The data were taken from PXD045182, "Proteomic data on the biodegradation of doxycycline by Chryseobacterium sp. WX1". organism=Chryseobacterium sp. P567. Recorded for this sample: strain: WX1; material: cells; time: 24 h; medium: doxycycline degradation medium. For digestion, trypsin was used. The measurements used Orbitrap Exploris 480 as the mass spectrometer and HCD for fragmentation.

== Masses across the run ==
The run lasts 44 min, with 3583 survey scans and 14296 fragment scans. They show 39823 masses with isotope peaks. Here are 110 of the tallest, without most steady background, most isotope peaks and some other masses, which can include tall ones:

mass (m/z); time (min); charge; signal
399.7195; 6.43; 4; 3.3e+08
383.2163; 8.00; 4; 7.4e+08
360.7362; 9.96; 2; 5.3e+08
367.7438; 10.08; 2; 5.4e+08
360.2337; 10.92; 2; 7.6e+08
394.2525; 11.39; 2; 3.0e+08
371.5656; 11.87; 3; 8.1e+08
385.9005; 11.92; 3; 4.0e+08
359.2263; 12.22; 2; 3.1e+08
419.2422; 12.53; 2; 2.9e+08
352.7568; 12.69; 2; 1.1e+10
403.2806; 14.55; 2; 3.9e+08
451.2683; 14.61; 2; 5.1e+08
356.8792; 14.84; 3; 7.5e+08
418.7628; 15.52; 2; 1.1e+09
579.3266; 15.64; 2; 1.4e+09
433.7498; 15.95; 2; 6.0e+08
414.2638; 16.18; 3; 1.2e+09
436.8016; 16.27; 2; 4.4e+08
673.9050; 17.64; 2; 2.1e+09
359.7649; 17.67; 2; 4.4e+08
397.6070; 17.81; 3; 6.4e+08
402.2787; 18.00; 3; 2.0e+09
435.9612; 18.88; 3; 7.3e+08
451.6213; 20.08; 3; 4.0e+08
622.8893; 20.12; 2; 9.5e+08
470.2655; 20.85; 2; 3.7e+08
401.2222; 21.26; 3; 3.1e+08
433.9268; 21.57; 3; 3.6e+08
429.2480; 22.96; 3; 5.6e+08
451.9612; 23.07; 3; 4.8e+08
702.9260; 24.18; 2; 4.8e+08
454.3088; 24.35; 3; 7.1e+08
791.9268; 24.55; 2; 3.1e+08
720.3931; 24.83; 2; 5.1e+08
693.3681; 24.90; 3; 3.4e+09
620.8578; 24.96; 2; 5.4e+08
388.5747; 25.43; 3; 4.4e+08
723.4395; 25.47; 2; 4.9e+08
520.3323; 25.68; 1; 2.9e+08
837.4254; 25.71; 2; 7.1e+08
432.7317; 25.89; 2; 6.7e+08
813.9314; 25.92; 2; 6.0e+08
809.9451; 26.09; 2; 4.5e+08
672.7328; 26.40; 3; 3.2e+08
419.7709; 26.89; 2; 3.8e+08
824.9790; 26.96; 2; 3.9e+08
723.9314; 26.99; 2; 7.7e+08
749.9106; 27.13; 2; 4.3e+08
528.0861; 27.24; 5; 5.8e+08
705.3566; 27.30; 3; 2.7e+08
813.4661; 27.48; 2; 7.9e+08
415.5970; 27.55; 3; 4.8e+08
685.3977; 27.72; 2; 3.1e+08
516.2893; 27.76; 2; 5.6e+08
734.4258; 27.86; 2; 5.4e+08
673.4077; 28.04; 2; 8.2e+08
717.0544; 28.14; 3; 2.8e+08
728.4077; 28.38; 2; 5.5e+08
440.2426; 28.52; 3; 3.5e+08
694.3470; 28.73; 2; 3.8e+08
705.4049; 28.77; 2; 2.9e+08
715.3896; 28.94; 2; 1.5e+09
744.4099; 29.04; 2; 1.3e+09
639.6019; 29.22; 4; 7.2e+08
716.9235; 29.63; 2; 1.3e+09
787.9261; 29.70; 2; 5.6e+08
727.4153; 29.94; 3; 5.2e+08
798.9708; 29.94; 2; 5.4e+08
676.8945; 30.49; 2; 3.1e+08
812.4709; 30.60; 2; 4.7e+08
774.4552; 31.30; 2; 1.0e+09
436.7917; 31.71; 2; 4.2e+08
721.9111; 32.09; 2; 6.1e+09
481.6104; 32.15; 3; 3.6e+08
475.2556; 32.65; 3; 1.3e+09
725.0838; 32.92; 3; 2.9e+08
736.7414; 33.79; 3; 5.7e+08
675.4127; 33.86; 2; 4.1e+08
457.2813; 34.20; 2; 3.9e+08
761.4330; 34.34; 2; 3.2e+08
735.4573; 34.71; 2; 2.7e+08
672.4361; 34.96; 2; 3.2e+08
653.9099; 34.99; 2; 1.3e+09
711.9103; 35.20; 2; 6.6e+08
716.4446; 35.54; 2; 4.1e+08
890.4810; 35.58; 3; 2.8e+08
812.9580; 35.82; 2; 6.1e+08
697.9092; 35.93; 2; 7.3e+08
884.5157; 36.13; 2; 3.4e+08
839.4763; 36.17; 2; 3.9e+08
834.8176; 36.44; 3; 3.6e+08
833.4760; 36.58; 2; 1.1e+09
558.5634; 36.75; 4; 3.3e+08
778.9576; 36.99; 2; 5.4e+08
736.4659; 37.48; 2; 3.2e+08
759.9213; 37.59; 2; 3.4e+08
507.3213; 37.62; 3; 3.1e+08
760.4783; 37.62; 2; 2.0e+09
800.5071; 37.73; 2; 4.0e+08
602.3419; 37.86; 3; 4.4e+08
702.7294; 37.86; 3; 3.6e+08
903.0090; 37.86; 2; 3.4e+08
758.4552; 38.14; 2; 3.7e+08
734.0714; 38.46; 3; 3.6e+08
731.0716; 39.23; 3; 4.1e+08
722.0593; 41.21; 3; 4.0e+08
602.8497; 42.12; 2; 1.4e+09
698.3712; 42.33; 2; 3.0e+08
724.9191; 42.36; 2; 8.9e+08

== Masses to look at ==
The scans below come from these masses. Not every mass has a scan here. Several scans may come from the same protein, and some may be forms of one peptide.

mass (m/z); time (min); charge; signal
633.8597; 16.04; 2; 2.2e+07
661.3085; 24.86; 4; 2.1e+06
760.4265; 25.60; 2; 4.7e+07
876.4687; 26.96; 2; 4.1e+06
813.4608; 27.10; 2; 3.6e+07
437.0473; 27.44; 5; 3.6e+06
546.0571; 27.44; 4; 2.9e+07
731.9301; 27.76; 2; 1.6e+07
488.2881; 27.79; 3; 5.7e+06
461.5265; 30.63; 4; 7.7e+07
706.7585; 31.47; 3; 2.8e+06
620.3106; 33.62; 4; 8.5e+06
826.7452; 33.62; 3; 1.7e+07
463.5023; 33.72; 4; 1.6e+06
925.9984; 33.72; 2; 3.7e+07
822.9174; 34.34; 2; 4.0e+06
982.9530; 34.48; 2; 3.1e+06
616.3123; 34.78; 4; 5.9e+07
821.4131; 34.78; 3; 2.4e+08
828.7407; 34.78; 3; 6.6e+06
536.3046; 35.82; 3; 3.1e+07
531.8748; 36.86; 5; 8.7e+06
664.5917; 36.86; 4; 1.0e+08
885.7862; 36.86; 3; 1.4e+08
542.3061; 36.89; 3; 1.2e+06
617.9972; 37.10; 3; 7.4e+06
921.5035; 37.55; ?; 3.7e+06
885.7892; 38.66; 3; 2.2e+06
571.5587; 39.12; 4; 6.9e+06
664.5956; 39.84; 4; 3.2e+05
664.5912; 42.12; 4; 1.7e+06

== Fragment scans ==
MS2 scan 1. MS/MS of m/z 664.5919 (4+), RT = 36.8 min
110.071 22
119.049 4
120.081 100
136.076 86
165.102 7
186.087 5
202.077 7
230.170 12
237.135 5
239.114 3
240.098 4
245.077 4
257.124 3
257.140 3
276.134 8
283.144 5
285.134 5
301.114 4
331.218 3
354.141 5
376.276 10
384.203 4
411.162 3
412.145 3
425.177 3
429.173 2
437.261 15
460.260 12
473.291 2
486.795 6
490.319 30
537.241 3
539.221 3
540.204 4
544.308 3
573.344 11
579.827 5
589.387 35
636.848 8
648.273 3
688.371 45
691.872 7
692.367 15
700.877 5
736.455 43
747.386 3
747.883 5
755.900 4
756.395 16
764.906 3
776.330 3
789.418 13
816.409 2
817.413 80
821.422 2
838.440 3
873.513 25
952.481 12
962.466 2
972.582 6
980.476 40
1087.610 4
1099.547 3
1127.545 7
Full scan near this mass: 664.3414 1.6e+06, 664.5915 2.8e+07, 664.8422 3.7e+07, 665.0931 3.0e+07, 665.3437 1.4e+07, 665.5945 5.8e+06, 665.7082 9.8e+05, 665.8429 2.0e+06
Assigned peaks: 110.071: H immonium, 120.081: F immonium, 136.076: Y immonium, 186.087: internal-NA, 230.170: whole tag, 237.135: internal-VH, 245.077: internal-DE, 257.124: internal-QQ, 257.140: internal-HF-28, 276.134: internal-FQ, 285.134: internal-HF, 301.114: internal-NAD, 331.218: b1, 376.276: y1, 384.203: internal-VHF, 429.173: internal-QNAD, 437.261: y5^2, 460.260: b2, 473.291: y2-17, 486.795: y6^2, 490.319: y2, 544.308: y7^2, 573.344: b3, 579.827: y8^2, 589.387: y3, 636.848: y9^2, 688.371: b4, 691.872: y10-18^2, 692.367: y10-17^2, 700.877: y10^2, 736.455: y4, 755.900: y11-18^2, 756.395: y11-17^2, 764.906: y11^2, 789.418: a5, 817.413: b5, 838.440: y12^2, 873.513: y5, 952.481: a6, 962.466: b6-18, 972.582: y6, 980.476: b6, 1087.610: y7, 1099.547: a7, 1127.545: b7
ID: [+229.1629]-TELDEYFQQNADVHFVNK[+229.1629] [high, 99%]

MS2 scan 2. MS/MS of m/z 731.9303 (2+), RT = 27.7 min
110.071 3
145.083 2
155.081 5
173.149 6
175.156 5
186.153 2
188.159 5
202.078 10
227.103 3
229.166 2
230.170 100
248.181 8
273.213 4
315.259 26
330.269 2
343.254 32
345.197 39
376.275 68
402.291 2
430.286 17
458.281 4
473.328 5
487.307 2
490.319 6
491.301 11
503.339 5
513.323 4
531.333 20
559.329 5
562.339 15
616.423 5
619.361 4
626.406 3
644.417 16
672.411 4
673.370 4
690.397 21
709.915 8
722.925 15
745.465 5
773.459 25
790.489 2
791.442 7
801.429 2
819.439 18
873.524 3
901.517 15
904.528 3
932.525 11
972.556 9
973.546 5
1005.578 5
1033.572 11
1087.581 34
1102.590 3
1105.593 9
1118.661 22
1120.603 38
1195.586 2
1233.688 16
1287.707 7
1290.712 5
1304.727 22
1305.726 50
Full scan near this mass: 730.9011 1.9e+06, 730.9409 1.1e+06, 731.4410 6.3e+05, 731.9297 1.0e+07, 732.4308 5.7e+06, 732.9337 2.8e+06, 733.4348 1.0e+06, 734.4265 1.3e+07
Assigned peaks: 230.170: whole tag, 345.197: b1, 376.275: y1, 430.286: a2, 458.281: b2, 490.319: y2, 531.333: a3, 559.329: b3, 619.361: y3, 644.417: a4, 672.411: b4, 673.370: y4-17, 690.397: y4, 722.925: precursor-18^2, 745.465: a5, 773.459: b5, 791.442: y5, 904.528: y6, 973.546: b7, 1005.578: y7, 1087.581: b8, 1118.661: y8
ID: [+229.1629]-N[+0.9840]LTITAENK[+229.1629] [high, 99%]

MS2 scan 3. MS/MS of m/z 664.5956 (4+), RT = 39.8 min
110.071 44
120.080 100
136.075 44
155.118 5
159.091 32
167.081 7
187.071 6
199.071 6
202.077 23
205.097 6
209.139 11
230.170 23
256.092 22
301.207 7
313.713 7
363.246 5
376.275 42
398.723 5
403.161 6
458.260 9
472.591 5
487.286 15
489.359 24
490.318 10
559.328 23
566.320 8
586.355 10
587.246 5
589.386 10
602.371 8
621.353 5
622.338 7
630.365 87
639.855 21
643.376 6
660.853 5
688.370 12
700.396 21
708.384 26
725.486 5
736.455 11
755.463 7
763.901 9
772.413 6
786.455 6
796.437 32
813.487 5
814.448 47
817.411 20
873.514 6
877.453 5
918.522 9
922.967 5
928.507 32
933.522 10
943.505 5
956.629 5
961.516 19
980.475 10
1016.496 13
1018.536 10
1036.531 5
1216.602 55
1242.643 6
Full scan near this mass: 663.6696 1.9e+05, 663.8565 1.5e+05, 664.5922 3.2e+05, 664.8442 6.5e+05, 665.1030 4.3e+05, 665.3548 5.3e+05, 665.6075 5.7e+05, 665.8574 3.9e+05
Same precursor as scan 1, but 3 min later. The peaks in common include that scan's b4, b5, b6, y1, y2, y3, y4 and y5.
Assigned peaks: 110.071: H immonium, 120.080: F immonium, 136.075: Y immonium, 230.170: whole tag, 376.275: y1, 490.318: y2, 589.386: y3, 688.370: b4, 736.455: y4, 817.411: b5, 873.514: y5, 980.475: b6
ID: [+229.1629]-TELDEYFQQNADVHFVNK[+229.1629] [fairly high, 85%]

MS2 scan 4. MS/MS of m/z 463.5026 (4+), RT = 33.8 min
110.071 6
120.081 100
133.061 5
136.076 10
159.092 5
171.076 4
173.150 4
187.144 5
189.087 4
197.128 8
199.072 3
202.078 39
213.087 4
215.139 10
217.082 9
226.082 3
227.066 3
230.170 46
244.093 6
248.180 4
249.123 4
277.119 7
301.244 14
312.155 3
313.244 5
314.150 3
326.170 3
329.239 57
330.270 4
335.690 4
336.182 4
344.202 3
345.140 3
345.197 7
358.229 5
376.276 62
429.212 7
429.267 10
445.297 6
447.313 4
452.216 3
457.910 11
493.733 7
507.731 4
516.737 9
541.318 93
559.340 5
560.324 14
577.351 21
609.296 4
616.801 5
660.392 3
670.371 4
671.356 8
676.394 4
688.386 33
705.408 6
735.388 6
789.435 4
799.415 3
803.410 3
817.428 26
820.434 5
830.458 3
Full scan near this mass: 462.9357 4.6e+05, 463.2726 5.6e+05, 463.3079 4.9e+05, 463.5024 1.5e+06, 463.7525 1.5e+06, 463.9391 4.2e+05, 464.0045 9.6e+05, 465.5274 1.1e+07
Assigned peaks: 120.081: F immonium, 187.144: internal-LT-28, 189.087: internal-TD-28, 197.128: internal-LT-18, 199.072: internal-TD-18, 213.087: internal-PD, 215.139: internal-LT, 217.082: internal-TD, 230.170: whole tag, 244.093: internal-DQ, 249.123: internal-FE-28, 277.119: internal-FE, 301.244: a1, 329.239: b1, 344.202: y4-18^2, 345.140: internal-TDQ, 376.276: y1, 445.297: y2-18, 541.318: b3, 559.340: y3-18, 560.324: y3-17, 577.351: y3, 660.392: a4, 670.371: b4-18, 688.386: b4, 705.408: y4, 789.435: a5, 799.415: b5-18, 803.410: y5-17, 817.428: b5, 820.434: y5
ID: [+229.1629]-VPDFELTDQNSK[+229.1629] [high, 98%]

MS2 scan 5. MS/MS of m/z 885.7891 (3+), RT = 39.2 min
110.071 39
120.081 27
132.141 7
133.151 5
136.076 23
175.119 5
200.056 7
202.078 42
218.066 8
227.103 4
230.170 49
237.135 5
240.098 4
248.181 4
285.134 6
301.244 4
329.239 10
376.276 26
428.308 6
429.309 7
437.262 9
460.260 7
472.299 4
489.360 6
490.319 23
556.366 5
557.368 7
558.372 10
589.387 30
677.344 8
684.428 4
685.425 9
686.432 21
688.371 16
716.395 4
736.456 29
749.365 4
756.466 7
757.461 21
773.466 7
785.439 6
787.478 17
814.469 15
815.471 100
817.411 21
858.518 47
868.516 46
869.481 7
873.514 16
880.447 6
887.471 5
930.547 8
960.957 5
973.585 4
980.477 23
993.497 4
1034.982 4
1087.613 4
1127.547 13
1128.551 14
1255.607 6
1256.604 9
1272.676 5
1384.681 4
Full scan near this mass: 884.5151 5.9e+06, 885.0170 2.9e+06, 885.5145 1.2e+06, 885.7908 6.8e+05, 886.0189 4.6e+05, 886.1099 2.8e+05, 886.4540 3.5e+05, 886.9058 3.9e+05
The same neutral mass as scan 1, at another charge, but 2 min later. Shared peaks include scan 1's b7, y1, y2, y3, y4, y5, y5^2 and y7.
Assigned peaks: 110.071: H immonium, 120.081: F immonium, 136.076: Y immonium, 230.170: whole tag, 376.276: y1, 437.262: y5^2, 460.260: b2, 490.319: y2, 589.387: y3, 688.371: b4, 736.456: y4, 817.411: b5, 873.514: y5, 980.477: b6, 1087.613: y7, 1127.547: b7, 1128.551: b7 isotope, 1255.607: b8, 1256.604: b8 isotope
ID: [+229.1629]-TELDEYFQQNADVHFVNK[+229.1629] [high, 99%]

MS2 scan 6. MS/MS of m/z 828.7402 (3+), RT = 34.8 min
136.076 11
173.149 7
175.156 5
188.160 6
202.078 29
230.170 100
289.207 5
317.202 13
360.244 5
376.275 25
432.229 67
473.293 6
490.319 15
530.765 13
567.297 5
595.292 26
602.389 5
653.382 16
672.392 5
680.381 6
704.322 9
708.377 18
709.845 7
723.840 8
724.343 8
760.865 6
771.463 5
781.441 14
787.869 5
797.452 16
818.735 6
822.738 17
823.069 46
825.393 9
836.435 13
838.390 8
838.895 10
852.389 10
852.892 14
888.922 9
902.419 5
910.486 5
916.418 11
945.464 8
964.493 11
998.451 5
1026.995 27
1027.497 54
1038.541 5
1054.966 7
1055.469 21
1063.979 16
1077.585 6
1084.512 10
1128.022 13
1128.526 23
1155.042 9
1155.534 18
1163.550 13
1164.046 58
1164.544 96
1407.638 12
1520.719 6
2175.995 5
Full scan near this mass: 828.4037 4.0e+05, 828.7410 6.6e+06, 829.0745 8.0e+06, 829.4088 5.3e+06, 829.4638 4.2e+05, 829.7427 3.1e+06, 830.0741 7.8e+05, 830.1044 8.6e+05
Assigned peaks: 136.076: Y immonium, 230.170: whole tag, 289.207: a1, 317.202: b1, 376.275: y1, 432.229: b2, 473.293: y2-17, 490.319: y2, 567.297: a3, 595.292: b3, 653.382: y3, 680.381: a4, 704.322: y9^2, 708.377: b4, 760.865: y10^2, 781.441: y4, 822.738: precursor-18^3, 823.069: precursor-17^3, 836.435: b5, 888.922: y12^2, 910.486: y5, 945.464: y13^2, 964.493: b6, 1026.995: y14^2, 1027.497: y14^2 isotope, 1038.541: y6, 1077.585: b7, 1084.512: y15^2, 1407.638: y9, 1520.719: y10
ID: [+229.1629]-SDYLQQLSMEQEQYNK[+229.1629], carrying a sodium ion in place of a proton (+21.982 Da) at an undetermined site [fairly high, 90%]

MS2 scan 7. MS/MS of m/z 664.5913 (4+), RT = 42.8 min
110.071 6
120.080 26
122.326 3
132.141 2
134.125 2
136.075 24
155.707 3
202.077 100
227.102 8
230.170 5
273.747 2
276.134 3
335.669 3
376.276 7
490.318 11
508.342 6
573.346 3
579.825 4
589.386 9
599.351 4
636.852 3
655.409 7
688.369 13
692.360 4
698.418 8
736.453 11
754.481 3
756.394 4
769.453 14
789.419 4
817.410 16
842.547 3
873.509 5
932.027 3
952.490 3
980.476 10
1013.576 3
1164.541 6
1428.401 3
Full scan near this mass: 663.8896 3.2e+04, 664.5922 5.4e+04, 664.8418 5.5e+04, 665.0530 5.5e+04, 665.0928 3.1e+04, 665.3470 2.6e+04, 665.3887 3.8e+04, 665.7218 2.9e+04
Same precursor as scan 1, but 6 min later. Recurring here: that scan's b6, y1, y2, y3, y4, y5, y8^2 and y9^2.
Assigned peaks: 110.071: H immonium, 120.080: F immonium, 136.075: Y immonium, 230.170: whole tag, 276.134: internal-FQ, 376.276: y1, 490.318: y2, 573.346: b3, 579.825: y8^2, 589.386: y3, 636.852: y9^2, 688.369: b4, 692.360: y10-17^2, 736.453: y4, 756.394: y11-17^2, 789.419: a5, 817.410: b5, 873.509: y5, 980.476: b6
ID: [+229.1629]-TELDEYFQQNADVHFVNK[+229.1629] [high, 99%]

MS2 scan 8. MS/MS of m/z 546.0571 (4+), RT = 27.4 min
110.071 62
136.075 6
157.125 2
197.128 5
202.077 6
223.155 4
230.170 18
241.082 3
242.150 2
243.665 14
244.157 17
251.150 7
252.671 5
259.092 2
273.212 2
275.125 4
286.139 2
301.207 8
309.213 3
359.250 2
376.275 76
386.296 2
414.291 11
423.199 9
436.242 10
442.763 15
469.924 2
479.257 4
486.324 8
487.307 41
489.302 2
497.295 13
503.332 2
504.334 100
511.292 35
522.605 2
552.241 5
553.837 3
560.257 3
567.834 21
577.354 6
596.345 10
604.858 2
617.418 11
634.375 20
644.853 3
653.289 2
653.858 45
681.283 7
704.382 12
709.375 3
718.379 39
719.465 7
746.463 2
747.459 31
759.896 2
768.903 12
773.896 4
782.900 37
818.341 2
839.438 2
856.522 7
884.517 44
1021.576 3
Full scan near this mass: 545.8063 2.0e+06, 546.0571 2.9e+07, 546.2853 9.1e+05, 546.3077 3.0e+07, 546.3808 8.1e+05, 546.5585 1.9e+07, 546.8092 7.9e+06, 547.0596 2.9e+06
Assigned peaks: 110.071: H immonium, 136.075: Y immonium, 223.155: internal-IH-28, 230.170: whole tag, 241.082: internal-EE-18, 242.150: internal-IQ, 244.157: y2-17^2, 251.150: internal-IH, 252.671: y2^2, 259.092: internal-EE, 273.212: a1, 275.125: internal-HH, 286.139: internal-LGD, 301.207: b1, 309.213: y3^2, 359.250: y1-17, 376.275: y1, 386.296: a2, 414.291: b2, 423.199: internal-HLGD, 436.242: b10^3, 442.763: b6^2, 479.257: b11^3, 486.324: y2-18, 487.307: y2-17, 504.334: y2, 511.292: b7^2, 567.834: b8^2, 577.354: b3, 596.345: b9^2, 617.418: y3, 634.375: b4, 644.853: b10-18^2, 653.858: b10^2, 709.375: b11-18^2, 718.379: b11^2, 719.465: a5, 746.463: y4, 747.459: b5, 773.896: b12-18^2, 782.900: b12^2, 839.438: b13^2, 856.522: a6, 884.517: b6, 1021.576: b7
ID: [+229.1629]-AIYGIHHLGDEEIQK[+229.1629] [high, 99%]

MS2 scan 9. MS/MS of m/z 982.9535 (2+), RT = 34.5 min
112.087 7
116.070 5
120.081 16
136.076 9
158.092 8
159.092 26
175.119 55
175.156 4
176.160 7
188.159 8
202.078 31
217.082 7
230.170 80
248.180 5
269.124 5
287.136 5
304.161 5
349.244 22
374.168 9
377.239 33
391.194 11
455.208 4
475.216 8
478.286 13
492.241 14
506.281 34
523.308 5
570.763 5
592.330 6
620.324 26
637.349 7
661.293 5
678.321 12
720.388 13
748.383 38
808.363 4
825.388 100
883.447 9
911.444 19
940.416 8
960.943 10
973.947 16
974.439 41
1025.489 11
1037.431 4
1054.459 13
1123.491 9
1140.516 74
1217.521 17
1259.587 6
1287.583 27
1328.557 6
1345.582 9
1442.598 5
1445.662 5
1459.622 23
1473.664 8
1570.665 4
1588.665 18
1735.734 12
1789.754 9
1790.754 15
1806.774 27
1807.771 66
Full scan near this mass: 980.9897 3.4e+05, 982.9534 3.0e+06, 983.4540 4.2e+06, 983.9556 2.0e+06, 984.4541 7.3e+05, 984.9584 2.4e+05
Assigned peaks: 112.087: R-17 immonium, 120.081: F immonium, 136.076: Y immonium, 158.092: y1-17, 159.092: W immonium, 175.119: y1, 217.082: internal-SE, 230.170: whole tag, 287.136: y2-17, 304.161: y2, 349.244: a1, 374.168: y3-17, 377.239: b1, 391.194: y3, 475.216: y4-17, 478.286: a2, 492.241: y4, 506.281: b2, 592.330: a3, 620.324: b3, 661.293: y5-17, 678.321: y5, 720.388: a4, 748.383: b4, 808.363: y6-17, 825.388: y6, 883.447: a5, 911.444: b5, 940.416: y7, 973.947: precursor-18^2, 974.439: precursor-17^2, 1025.489: b6, 1037.431: y8-17, 1054.459: y8, 1123.491: b7-17, 1140.516: b7, 1217.521: y9, 1259.587: a8, 1287.583: b8, 1328.557: y10-17, 1345.582: y10, 1442.598: y11-17, 1445.662: a9, 1459.622: y11, 1473.664: b9, 1570.665: y12-18, 1588.665: y12
ID: [+229.1629]-FENQYNDFWTSER [high, 99%]

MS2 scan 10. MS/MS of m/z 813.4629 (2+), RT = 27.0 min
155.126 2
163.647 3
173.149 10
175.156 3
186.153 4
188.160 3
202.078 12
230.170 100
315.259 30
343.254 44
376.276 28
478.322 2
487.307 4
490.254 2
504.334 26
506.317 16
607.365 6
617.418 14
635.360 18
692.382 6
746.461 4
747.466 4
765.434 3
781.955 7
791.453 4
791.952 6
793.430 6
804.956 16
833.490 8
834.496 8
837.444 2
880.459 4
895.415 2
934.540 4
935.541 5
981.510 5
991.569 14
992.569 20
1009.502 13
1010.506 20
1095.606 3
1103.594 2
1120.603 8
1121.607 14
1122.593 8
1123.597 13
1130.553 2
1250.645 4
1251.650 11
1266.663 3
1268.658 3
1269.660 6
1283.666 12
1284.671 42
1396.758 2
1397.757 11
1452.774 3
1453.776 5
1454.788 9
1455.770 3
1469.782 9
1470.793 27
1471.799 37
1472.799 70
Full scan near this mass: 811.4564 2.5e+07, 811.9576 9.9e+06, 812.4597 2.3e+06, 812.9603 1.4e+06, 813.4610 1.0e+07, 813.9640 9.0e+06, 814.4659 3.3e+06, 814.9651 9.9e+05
Assigned peaks: 230.170: whole tag, 315.259: a1, 343.254: b1, 376.276: y1, 478.322: a2, 487.307: y2-17, 504.334: y2, 506.317: b2, 607.365: a3, 617.418: y3, 635.360: b3, 692.382: b4, 746.461: y4, 765.434: a5, 793.430: b5, 833.490: y5, 834.496: y5 isotope, 880.459: b6, 934.540: y6, 981.510: a7, 991.569: y7, 1009.502: b7, 1120.603: y8, 1122.593: b8, 1250.645: b9, 1283.666: y9
ID: [+229.1629]-IYEGTSEIQK[+229.1629] [high, 99%]

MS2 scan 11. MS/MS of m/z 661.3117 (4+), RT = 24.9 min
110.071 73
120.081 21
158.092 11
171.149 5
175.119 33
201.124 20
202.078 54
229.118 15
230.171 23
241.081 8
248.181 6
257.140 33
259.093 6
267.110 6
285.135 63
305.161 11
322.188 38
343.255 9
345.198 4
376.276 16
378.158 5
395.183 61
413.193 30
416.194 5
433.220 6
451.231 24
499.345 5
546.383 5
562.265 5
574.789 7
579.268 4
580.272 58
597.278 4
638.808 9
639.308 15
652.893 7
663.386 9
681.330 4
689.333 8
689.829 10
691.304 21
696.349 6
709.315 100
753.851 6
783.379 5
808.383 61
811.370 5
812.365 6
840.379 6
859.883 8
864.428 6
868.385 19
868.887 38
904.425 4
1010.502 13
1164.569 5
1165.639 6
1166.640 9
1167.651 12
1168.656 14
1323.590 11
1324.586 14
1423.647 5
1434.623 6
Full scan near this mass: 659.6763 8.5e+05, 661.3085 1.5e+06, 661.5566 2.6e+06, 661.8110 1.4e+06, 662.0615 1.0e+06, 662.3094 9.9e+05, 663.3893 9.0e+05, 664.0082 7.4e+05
Assigned peaks: 110.071: H immonium, 120.081: F immonium, 158.092: y1-17, 175.119: y1, 201.124: internal-VE-28, 229.118: internal-VE, 241.081: internal-EE-18, 257.140: a2, 259.093: internal-EE, 267.110: internal-HE, 285.135: b2, 305.161: y2-17, 322.188: y2, 395.183: b3-18, 413.193: b3, 433.220: y3-18, 451.231: y3, 562.265: y4-18, 580.272: y4, 597.278: b5, 638.808: b11^2, 689.333: b12^2, 689.829: b12^2 isotope, 691.304: y5-18, 696.349: b6, 709.315: y5, 753.851: b13^2, 783.379: b7, 808.383: y6, 811.370: b14^2, 868.385: b16^2, 868.887: b16^2 isotope, 1010.502: b9
ID: HFQPSVSVQHETEDGGVVEEEFR [fairly high, 90%]

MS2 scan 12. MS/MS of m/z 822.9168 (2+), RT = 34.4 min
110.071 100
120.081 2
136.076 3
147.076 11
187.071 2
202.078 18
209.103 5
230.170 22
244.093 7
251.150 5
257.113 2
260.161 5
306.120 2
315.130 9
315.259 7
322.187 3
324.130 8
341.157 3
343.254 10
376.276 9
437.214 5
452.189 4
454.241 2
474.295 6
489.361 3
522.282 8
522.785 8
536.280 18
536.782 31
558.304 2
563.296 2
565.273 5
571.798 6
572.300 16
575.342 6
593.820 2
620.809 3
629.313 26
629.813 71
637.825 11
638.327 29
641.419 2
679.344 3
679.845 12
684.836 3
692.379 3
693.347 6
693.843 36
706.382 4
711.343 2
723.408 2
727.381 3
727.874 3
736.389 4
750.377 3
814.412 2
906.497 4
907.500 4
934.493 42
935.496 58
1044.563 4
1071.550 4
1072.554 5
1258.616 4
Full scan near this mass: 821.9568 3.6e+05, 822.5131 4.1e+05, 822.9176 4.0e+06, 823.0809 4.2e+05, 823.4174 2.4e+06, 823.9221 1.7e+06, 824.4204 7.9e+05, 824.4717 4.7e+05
Assigned peaks: 110.071: H immonium, 147.076: y1, 230.170: whole tag, 260.161: y2, 315.130: internal-ADQ, 315.259: a1, 322.187: internal-LHA, 324.130: internal-HAD, 343.254: b1, 437.214: internal-DLHA, 452.189: internal-HADQ, 474.295: b2, 536.280: b7^2, 571.798: b8^2, 575.342: b3, 629.313: b9^2, 693.347: b10^2, 706.382: b4, 711.343: y6, 814.412: precursor-17^2, 906.497: a6, 907.500: a6 isotope, 934.493: b6, 1071.550: b7, 1072.554: b7 isotope
ID: [+229.1629]-IMTMDLHADQIQ [high, 99%]

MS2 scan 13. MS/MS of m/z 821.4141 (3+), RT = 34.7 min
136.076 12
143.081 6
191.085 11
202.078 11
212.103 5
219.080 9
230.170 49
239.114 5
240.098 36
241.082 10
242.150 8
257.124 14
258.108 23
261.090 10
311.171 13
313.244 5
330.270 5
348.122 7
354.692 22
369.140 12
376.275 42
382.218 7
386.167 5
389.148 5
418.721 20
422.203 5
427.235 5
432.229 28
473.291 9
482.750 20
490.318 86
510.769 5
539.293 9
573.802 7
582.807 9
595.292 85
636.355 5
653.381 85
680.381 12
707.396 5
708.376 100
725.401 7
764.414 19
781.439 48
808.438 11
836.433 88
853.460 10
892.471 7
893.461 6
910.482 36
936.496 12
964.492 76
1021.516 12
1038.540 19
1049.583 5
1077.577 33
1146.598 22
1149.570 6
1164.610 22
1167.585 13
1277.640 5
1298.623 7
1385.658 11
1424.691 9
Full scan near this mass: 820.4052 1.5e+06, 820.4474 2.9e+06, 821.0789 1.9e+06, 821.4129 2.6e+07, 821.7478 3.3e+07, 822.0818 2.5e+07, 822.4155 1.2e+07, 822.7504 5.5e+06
Relative to scan 6, the neutral mass is about 21.98 Da lighter. The peaks in common include that scan's b6, b7, y1, y2, y3, y4, y5 and y6. Shifted by that mass: scan 6's y9 to 1385.658.
Assigned peaks: 136.076: Y immonium, 191.085: internal-SM-28, 219.080: internal-SM, 230.170: whole tag, 240.098: internal-EQ-18, 242.150: internal-LQ, 257.124: internal-QQ, 258.108: internal-EQ, 261.090: internal-ME, 348.122: internal-SME, 376.275: y1, 386.167: internal-QEQ, 389.148: internal-MEQ, 432.229: b2, 473.291: y2-17, 490.318: y2, 510.769: y6-18^2, 595.292: b3, 636.355: y3-17, 653.381: y3, 680.381: a4, 708.376: b4, 764.414: y4-17, 781.439: y4, 808.438: a5, 836.433: b5, 892.471: y5-18, 893.461: y5-17, 910.482: y5, 936.496: a6, 964.492: b6, 1021.516: y6-17, 1038.540: y6, 1049.583: a7, 1077.577: b7, 1146.598: b8-18, 1149.570: y7-18, 1164.610: b8, 1167.585: y7, 1277.640: b9-18, 1298.623: y8, 1385.658: y9, 1424.691: b10
ID: [+229.1629]-SDYLQQLSMEQEQYNK[+229.1629] [high, 99%]

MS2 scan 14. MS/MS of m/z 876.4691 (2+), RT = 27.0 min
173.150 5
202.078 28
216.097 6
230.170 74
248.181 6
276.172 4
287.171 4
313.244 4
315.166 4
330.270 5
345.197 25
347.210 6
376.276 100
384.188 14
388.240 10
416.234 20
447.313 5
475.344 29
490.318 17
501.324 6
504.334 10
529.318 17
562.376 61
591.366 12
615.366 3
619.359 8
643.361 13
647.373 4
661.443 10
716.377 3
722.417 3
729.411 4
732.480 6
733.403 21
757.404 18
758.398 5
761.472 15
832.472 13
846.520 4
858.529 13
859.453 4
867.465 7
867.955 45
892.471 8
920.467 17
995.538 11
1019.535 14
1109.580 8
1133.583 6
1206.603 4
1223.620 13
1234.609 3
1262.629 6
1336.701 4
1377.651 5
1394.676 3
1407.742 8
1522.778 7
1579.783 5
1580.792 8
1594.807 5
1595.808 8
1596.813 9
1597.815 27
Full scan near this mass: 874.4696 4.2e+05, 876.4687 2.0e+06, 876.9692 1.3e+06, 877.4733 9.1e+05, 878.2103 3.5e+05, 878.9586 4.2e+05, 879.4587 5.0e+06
Assigned peaks: 230.170: whole tag, 345.197: b1, 376.276: y1, 388.240: a2, 416.234: b2, 490.318: y2, 501.324: a3, 529.318: b3, 615.366: a4, 619.359: y3, 643.361: b4, 716.377: y4-17, 729.411: a5, 733.403: y4, 757.404: b5, 832.472: y5, 867.465: precursor-18^2, 867.955: precursor-17^2, 892.471: a6, 920.467: b6, 995.538: y6, 1019.535: b7, 1109.580: y7, 1133.583: b8, 1206.603: y8-17, 1223.620: y8, 1262.629: b9, 1336.701: y9, 1407.742: y10
ID: [+229.1629]-DALNNYVNENK[+229.1629] [high, 99%]

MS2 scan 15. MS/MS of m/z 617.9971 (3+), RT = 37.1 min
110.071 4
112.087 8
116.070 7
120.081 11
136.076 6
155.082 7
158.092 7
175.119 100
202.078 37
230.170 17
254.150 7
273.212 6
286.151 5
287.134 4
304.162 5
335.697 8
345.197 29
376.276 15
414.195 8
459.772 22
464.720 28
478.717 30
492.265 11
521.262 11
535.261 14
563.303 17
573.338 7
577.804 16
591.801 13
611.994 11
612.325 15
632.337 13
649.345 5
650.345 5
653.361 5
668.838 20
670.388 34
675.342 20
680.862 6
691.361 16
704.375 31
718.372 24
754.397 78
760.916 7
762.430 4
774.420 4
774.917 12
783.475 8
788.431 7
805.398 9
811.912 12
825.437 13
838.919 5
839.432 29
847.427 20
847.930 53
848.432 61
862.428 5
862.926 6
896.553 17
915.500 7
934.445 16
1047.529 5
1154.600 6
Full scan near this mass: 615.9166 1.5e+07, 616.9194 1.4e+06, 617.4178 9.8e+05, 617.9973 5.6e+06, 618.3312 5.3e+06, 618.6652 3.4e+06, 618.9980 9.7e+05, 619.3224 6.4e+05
Assigned peaks: 112.087: R-17 immonium, 120.081: F immonium, 158.092: y1-17, 175.119: y1, 230.170: whole tag, 254.150: internal-PGV, 286.151: y2-18, 287.134: y2-17, 304.162: y2, 335.697: y6^2, 345.197: b1, 492.265: b2, 563.303: b3, 573.338: y5, 611.994: precursor-18^3, 612.325: precursor-17^3, 653.361: y6-17, 670.388: y6, 680.862: y12^2, 691.361: b4, 754.397: y13^2, 783.475: y7, 805.398: b5, 896.553: y8
ID: [+229.1629]-DFAQNELLPGVIER and a sodium ion in place of a proton (+21.982 Da), position not fixed by the fragments [fairly high, 90%]

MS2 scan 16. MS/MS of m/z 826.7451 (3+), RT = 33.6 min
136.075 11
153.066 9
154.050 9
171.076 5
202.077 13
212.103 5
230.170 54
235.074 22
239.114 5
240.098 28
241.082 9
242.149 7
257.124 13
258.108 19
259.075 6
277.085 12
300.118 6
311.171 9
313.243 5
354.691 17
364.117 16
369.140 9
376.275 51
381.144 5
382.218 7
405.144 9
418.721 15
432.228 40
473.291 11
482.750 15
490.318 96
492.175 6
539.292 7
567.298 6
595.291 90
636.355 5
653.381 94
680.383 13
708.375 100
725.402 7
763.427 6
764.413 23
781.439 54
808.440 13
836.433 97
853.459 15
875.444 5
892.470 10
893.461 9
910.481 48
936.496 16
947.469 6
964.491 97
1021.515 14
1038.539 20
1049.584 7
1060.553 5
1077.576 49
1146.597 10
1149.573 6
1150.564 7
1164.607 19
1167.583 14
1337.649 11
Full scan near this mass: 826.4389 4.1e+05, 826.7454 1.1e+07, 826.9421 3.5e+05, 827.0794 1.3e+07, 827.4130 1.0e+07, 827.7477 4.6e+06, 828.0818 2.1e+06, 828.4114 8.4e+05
Compared with scan 13, the neutral mass is about 15.99 Da heavier. Shared peaks include scan 13's b8, y1, y2, y3, y4, y5, y6 and y7.
Assigned peaks: 136.075: Y immonium, 230.170: whole tag, 235.074: internal-SM[+15.9949], 240.098: internal-EQ-18, 242.149: internal-LQ, 257.124: internal-QQ, 258.108: internal-EQ, 259.075: internal-M[+15.9949]E-18, 277.085: internal-M[+15.9949]E, 364.117: internal-SM[+15.9949]E, 376.275: y1, 405.144: internal-M[+15.9949]EQ, 432.228: b2, 473.291: y2-17, 490.318: y2, 492.175: internal-SM[+15.9949]EQ, 567.298: a3, 595.291: b3, 636.355: y3-17, 653.381: y3, 680.383: a4, 708.375: b4, 763.427: y4-18, 764.413: y4-17, 781.439: y4, 808.440: a5, 836.433: b5, 892.470: y5-18, 893.461: y5-17, 910.481: y5, 936.496: a6, 947.469: b6-17, 964.491: b6, 1021.515: y6-17, 1038.539: y6, 1049.584: a7, 1060.553: b7-17, 1077.576: b7, 1146.597: b8-18, 1149.573: y7-18, 1150.564: y7-17, 1164.607: b8, 1167.583: y7, 1337.649: y9-64
ID: [+229.1629]-SDYLQQLSM[+15.9949]EQEQYNK[+229.1629] [high, 99%]

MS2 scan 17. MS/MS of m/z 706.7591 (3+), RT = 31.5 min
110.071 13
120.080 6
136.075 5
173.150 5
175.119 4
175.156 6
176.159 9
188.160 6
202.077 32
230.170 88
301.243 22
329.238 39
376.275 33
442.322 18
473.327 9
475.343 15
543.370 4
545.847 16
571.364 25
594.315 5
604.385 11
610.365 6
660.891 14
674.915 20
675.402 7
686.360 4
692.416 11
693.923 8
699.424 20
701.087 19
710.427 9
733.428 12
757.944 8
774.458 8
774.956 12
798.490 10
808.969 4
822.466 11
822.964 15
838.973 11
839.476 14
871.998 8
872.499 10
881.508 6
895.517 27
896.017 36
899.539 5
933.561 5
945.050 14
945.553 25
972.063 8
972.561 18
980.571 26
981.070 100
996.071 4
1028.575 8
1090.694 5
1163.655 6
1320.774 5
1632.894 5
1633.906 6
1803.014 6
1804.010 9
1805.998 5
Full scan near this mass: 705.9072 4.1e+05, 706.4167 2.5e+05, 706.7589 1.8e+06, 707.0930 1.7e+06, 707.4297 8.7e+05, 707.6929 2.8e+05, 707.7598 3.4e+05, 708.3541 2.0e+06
Assigned peaks: 230.170: whole tag, 301.243: a1, 329.238: b1, 376.275: y1, 442.322: b2, 475.343: y2, 543.370: a3, 545.847: y5^2, 571.364: b3, 604.385: y3, 610.365: y6^2, 660.891: y7^2, 699.424: b4, 701.087: precursor-17^3, 710.427: y8^2, 733.428: y4, 757.944: b9^2, 774.458: y9^2, 774.956: y9^2 isotope, 798.490: b5, 822.466: b10^2, 822.964: b10^2 isotope, 838.973: y10^2, 839.476: y10^2 isotope, 871.998: b11^2, 872.499: b11^2 isotope, 895.517: y11^2, 896.017: y11^2 isotope, 899.539: b6, 1028.575: b7, 1090.694: y5, 1320.774: y7
ID: [+229.1629]-VLEQVTEK[+229.1629]EEVK[+229.1629] [high, 99%]

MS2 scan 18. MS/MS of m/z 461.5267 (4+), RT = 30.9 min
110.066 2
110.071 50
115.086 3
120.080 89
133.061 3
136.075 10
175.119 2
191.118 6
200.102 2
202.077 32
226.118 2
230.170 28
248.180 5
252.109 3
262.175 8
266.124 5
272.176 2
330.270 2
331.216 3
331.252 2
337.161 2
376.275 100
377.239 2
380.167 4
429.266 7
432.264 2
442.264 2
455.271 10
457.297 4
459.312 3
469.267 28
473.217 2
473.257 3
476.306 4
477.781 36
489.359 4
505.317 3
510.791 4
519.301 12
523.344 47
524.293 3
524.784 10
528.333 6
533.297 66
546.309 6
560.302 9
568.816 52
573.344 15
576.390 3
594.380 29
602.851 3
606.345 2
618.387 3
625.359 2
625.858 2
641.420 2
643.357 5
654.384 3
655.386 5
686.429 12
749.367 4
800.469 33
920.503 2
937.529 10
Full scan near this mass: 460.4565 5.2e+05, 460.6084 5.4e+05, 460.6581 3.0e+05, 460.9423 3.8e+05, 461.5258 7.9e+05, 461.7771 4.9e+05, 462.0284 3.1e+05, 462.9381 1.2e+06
Assigned peaks: 110.071: H immonium, 120.080: F immonium, 200.102: internal-QA, 230.170: whole tag, 252.109: internal-NH, 262.175: y2^2, 266.124: internal-HQ, 331.216: b1, 337.161: internal-HQA, 376.275: y1, 380.167: internal-NHQ, 432.264: a2, 469.267: b6^2, 523.344: y2, 524.293: b7-18^2, 524.784: b7-17^2, 533.297: b7^2, 560.302: b8-17^2, 568.816: b8^2, 573.344: b3, 594.380: y3, 625.359: b9^2, 625.858: b9^2 isotope, 686.429: b4, 800.469: b5, 920.503: b6-17, 937.529: b6
ID: [+229.1629]-TEIINHQAIAFK[+229.1629] [high, 99%]

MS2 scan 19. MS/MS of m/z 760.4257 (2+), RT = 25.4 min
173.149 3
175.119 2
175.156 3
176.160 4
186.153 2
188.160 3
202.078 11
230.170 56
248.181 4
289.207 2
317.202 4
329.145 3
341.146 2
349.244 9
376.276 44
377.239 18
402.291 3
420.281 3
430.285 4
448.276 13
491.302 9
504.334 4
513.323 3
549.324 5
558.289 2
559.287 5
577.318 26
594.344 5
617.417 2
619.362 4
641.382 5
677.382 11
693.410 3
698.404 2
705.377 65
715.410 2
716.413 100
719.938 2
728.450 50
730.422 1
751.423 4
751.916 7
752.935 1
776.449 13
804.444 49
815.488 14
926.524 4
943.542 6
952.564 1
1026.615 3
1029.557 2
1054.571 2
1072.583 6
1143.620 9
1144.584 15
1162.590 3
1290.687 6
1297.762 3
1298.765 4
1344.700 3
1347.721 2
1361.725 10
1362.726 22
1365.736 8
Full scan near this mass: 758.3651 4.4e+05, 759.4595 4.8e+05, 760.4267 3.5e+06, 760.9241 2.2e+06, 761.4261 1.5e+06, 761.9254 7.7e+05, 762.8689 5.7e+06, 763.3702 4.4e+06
Assigned peaks: 230.170: whole tag, 329.145: internal-AEQ, 341.146: internal-PQD, 349.244: a1, 376.276: y1, 377.239: b1, 420.281: a2, 448.276: b2, 491.302: y2, 549.324: a3, 577.318: b3, 619.362: y3, 677.382: a4, 698.404: y4-18, 705.377: b4, 716.413: y4, 751.423: precursor-18^2, 751.916: precursor-17^2, 776.449: a5, 804.444: b5, 815.488: y5, 943.542: y6, 1029.557: b7, 1054.571: y7-18, 1072.583: y7, 1143.620: y8, 1144.584: b8
ID: [+229.1629]-FAEQVPQDK[+229.1629] [high, 99%]

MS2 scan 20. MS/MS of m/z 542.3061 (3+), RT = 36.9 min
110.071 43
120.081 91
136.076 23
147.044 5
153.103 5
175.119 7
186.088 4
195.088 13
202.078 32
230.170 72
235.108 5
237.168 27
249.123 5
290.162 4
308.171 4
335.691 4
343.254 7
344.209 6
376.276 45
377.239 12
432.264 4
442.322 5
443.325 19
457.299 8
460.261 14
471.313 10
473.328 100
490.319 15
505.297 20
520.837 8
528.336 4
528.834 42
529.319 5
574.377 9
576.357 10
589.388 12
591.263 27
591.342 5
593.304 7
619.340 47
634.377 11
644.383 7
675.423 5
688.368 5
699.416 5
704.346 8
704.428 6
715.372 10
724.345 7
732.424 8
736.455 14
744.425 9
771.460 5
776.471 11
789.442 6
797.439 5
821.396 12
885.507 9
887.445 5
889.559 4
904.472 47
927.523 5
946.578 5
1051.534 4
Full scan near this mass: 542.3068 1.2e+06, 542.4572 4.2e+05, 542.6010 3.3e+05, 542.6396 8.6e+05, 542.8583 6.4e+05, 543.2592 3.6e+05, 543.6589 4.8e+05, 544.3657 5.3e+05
Assigned peaks: 120.081: F immonium, 230.170: whole tag, 237.168: y2^2, 249.123: internal-FT, 376.276: y1, 377.239: b1, 473.328: y2, 505.297: b2, 574.377: y3, 591.342: a3, 619.340: b3, 704.428: a4, 732.424: b4, 789.442: b5, 887.445: b6-17, 904.472: b6, 1051.534: b7
ID: [+229.1629]-FQNLGDFTPK[+229.1629] [fairly high, 95%]

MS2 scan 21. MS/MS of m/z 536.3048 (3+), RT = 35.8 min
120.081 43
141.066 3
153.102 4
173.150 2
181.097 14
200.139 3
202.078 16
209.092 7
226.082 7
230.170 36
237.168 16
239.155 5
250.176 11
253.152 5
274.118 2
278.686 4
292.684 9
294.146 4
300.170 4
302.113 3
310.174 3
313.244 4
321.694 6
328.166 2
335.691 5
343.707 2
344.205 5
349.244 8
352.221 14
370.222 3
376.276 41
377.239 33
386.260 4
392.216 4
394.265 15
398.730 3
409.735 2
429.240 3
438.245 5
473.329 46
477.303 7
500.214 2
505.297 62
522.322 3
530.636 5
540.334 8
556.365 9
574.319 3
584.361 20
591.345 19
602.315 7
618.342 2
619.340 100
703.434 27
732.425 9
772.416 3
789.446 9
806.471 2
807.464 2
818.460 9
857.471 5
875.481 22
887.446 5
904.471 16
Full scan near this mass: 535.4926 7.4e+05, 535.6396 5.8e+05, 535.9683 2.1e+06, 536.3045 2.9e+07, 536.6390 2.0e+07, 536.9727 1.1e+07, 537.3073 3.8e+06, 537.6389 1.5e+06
Relative to scan 20, the neutral mass is about 18.00 Da lighter. Recurring here: that scan's b2, b3, b4, b5, b6, y1, y2 and y2^2. Shifted by that mass: scan 20's y3 to 556.365.
Assigned peaks: 120.081: F immonium, 153.102: internal-T[-18.0106]P-28, 181.097: internal-T[-18.0106]P, 230.170: whole tag, 237.168: y2^2, 278.686: y3^2, 328.166: internal-FT[-18.0106]P, 343.707: y4-17^2, 349.244: a1, 352.221: y4^2, 376.276: y1, 377.239: b1, 409.735: y5^2, 429.240: y6-18^2, 438.245: y6^2, 473.329: y2, 477.303: a2, 505.297: b2, 556.365: y3, 591.345: a3, 602.315: b3-17, 619.340: b3, 703.434: y4, 732.425: b4, 772.416: b5-17, 789.446: b5, 818.460: y5, 857.471: y6-18, 875.481: y6, 887.446: b6-17, 904.471: b6
ID: [+229.1629]-FQNLGDFT[-18.0106]PK[+229.1629] [fairly high, 90%]

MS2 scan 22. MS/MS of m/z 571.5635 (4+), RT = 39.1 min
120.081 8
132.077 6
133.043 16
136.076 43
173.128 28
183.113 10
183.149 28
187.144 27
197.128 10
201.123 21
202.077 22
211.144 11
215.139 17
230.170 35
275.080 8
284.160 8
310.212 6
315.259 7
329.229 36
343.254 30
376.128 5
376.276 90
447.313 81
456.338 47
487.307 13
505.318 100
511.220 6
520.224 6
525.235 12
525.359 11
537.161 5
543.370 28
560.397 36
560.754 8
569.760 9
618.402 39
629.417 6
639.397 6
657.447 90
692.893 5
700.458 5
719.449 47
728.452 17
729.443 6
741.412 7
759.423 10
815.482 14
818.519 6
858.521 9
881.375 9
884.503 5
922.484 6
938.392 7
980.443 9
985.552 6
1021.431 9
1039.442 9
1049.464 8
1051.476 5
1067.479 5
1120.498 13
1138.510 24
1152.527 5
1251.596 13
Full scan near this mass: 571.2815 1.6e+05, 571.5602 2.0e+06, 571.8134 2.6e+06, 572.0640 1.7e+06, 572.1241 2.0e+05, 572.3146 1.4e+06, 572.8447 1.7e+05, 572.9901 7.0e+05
Assigned peaks: 173.128: a2, 183.113: b2-18, 201.123: b2, 230.170: whole tag, 376.276: y1, 487.307: y2-18, 505.318: y2, 525.235: b10-18^2, 560.754: b11-18^2, 569.760: b11^2, 618.402: y3, 719.449: y4, 818.519: y5, 881.375: b8, 980.443: b9, 1049.464: b10-18, 1067.479: b10, 1120.498: b11-18, 1138.510: b11, 1251.596: b12
ID: VTAQNHDDVSALLTVTLEK[+229.1629] [high, 99%]

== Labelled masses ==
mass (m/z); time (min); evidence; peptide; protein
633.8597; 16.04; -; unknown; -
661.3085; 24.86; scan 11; HFQPSVSVQHETEDGGVVEEEFR; Type VI secretion system contractile sheath small subunit (A0A411DQP1)
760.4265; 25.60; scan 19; [+229.1629]-FAEQVPQDK[+229.1629]; Trigger factor (A0A411DK03)
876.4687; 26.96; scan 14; [+229.1629]-DALNNYVNENK[+229.1629]; Trigger factor (A0A411DK03)
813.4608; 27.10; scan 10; [+229.1629]-IYEGTSEIQK[+229.1629]; Cyclohex-1-ene-1-carbonyl-CoA dehydrogenase (A0A411DLF9)
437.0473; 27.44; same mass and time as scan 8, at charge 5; [+229.1629]-AIYGIHHLGDEEIQK[+229.1629]; Trigger factor (A0A411DK03)
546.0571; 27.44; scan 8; [+229.1629]-AIYGIHHLGDEEIQK[+229.1629]; Trigger factor (A0A411DK03)
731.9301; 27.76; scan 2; [+229.1629]-N[+0.9840]LTITAENK[+229.1629]; Trigger factor (A0A411DK03)
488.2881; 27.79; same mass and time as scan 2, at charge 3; [+229.1629]-N[+0.9840]LTITAENK[+229.1629]; Trigger factor (A0A411DK03)
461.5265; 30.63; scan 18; [+229.1629]-TEIINHQAIAFK[+229.1629]; Cyclohex-1-ene-1-carbonyl-CoA dehydrogenase (A0A411DLF9)
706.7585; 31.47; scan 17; [+229.1629]-VLEQVTEK[+229.1629]EEVK[+229.1629]; Trigger factor (A0A411DK03)
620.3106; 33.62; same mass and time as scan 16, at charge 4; [+229.1629]-SDYLQQLSM[+15.9949]EQEQYNK[+229.1629]; Type VI secretion system contractile sheath small subunit (A0A411DQP1)
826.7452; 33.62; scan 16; [+229.1629]-SDYLQQLSM[+15.9949]EQEQYNK[+229.1629]; Type VI secretion system contractile sheath small subunit (A0A411DQP1)
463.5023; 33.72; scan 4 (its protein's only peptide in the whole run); [+229.1629]-VPDFELTDQNSK[+229.1629]; SCO family protein (A0A411DU77) (rests on one peptide)
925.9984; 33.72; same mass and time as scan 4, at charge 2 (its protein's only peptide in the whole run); [+229.1629]-VPDFELTDQNSK[+229.1629]; SCO family protein (A0A411DU77) (rests on one peptide)
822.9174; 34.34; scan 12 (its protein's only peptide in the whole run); [+229.1629]-IMTMDLHADQIQ; ribose-phosphate diphosphokinase (A0A1Z3W6P0) (rests on one peptide)
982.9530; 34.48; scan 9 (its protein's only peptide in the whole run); [+229.1629]-FENQYNDFWTSER; mltG (rests on one peptide)
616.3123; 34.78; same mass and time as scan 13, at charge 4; [+229.1629]-SDYLQQLSMEQEQYNK[+229.1629]; Type VI secretion system contractile sheath small subunit (A0A411DQP1)
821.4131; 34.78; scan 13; [+229.1629]-SDYLQQLSMEQEQYNK[+229.1629]; Type VI secretion system contractile sheath small subunit (A0A411DQP1)
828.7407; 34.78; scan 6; [+229.1629]-SDYLQQLSMEQEQYNK[+229.1629] plus a sodium ion in place of a proton (+21.982 Da), site not determined; Type VI secretion system contractile sheath small subunit (A0A411DQP1)
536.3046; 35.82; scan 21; [+229.1629]-FQNLGDFT[-18.0106]PK[+229.1629]; Type VI secretion system contractile sheath small subunit (A0A411DQP1)
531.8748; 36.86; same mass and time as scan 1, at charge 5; [+229.1629]-TELDEYFQQNADVHFVNK[+229.1629]; Trigger factor (A0A411DK03)
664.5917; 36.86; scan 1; [+229.1629]-TELDEYFQQNADVHFVNK[+229.1629]; Trigger factor (A0A411DK03)
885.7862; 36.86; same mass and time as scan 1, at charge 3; [+229.1629]-TELDEYFQQNADVHFVNK[+229.1629]; Trigger factor (A0A411DK03)
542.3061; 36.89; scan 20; [+229.1629]-FQNLGDFTPK[+229.1629]; Type VI secretion system contractile sheath small subunit (A0A411DQP1)
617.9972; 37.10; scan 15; [+229.1629]-DFAQNELLPGVIER + a sodium ion in place of a proton (+21.982 Da) (site open); Cyclohex-1-ene-1-carbonyl-CoA dehydrogenase (A0A411DLF9)
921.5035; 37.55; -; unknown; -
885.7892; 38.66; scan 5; [+229.1629]-TELDEYFQQNADVHFVNK[+229.1629]; Trigger factor (A0A411DK03)
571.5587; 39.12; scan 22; VTAQNHDDVSALLTVTLEK[+229.1629]; Trigger factor (A0A411DK03)
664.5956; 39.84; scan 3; [+229.1629]-TELDEYFQQNADVHFVNK[+229.1629]; Trigger factor (A0A411DK03)
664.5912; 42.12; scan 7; [+229.1629]-TELDEYFQQNADVHFVNK[+229.1629]; Trigger factor (A0A411DK03)

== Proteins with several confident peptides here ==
- Scans 1, 2, 3, 5, 7, 8, 14, 17, 19 and 22: 7 peptides of Trigger factor (EU348_05580, A0A411DK03, Chryseobacterium indologenes). These scans cover residues 3-21, 73-83, 149-157, 186-194, 282-311 and 380-394 of its 444 residues.
- Scans 6, 11, 13, 16, 20 and 21: 3 peptides of Type VI secretion system contractile sheath small subunit (EU348_16565, A0A411DQP1, Chryseobacterium indologenes). These scans cover residues 96-128 and 134-149 of its 186 residues.
- Scans 10, 15 and 18: 3 peptides of Cyclohex-1-ene-1-carbonyl-CoA dehydrogenase (EU348_08455, A0A411DLF9, Chryseobacterium indologenes). These scans cover residues 18-31, 273-284 and 361-370 of its 379 residues.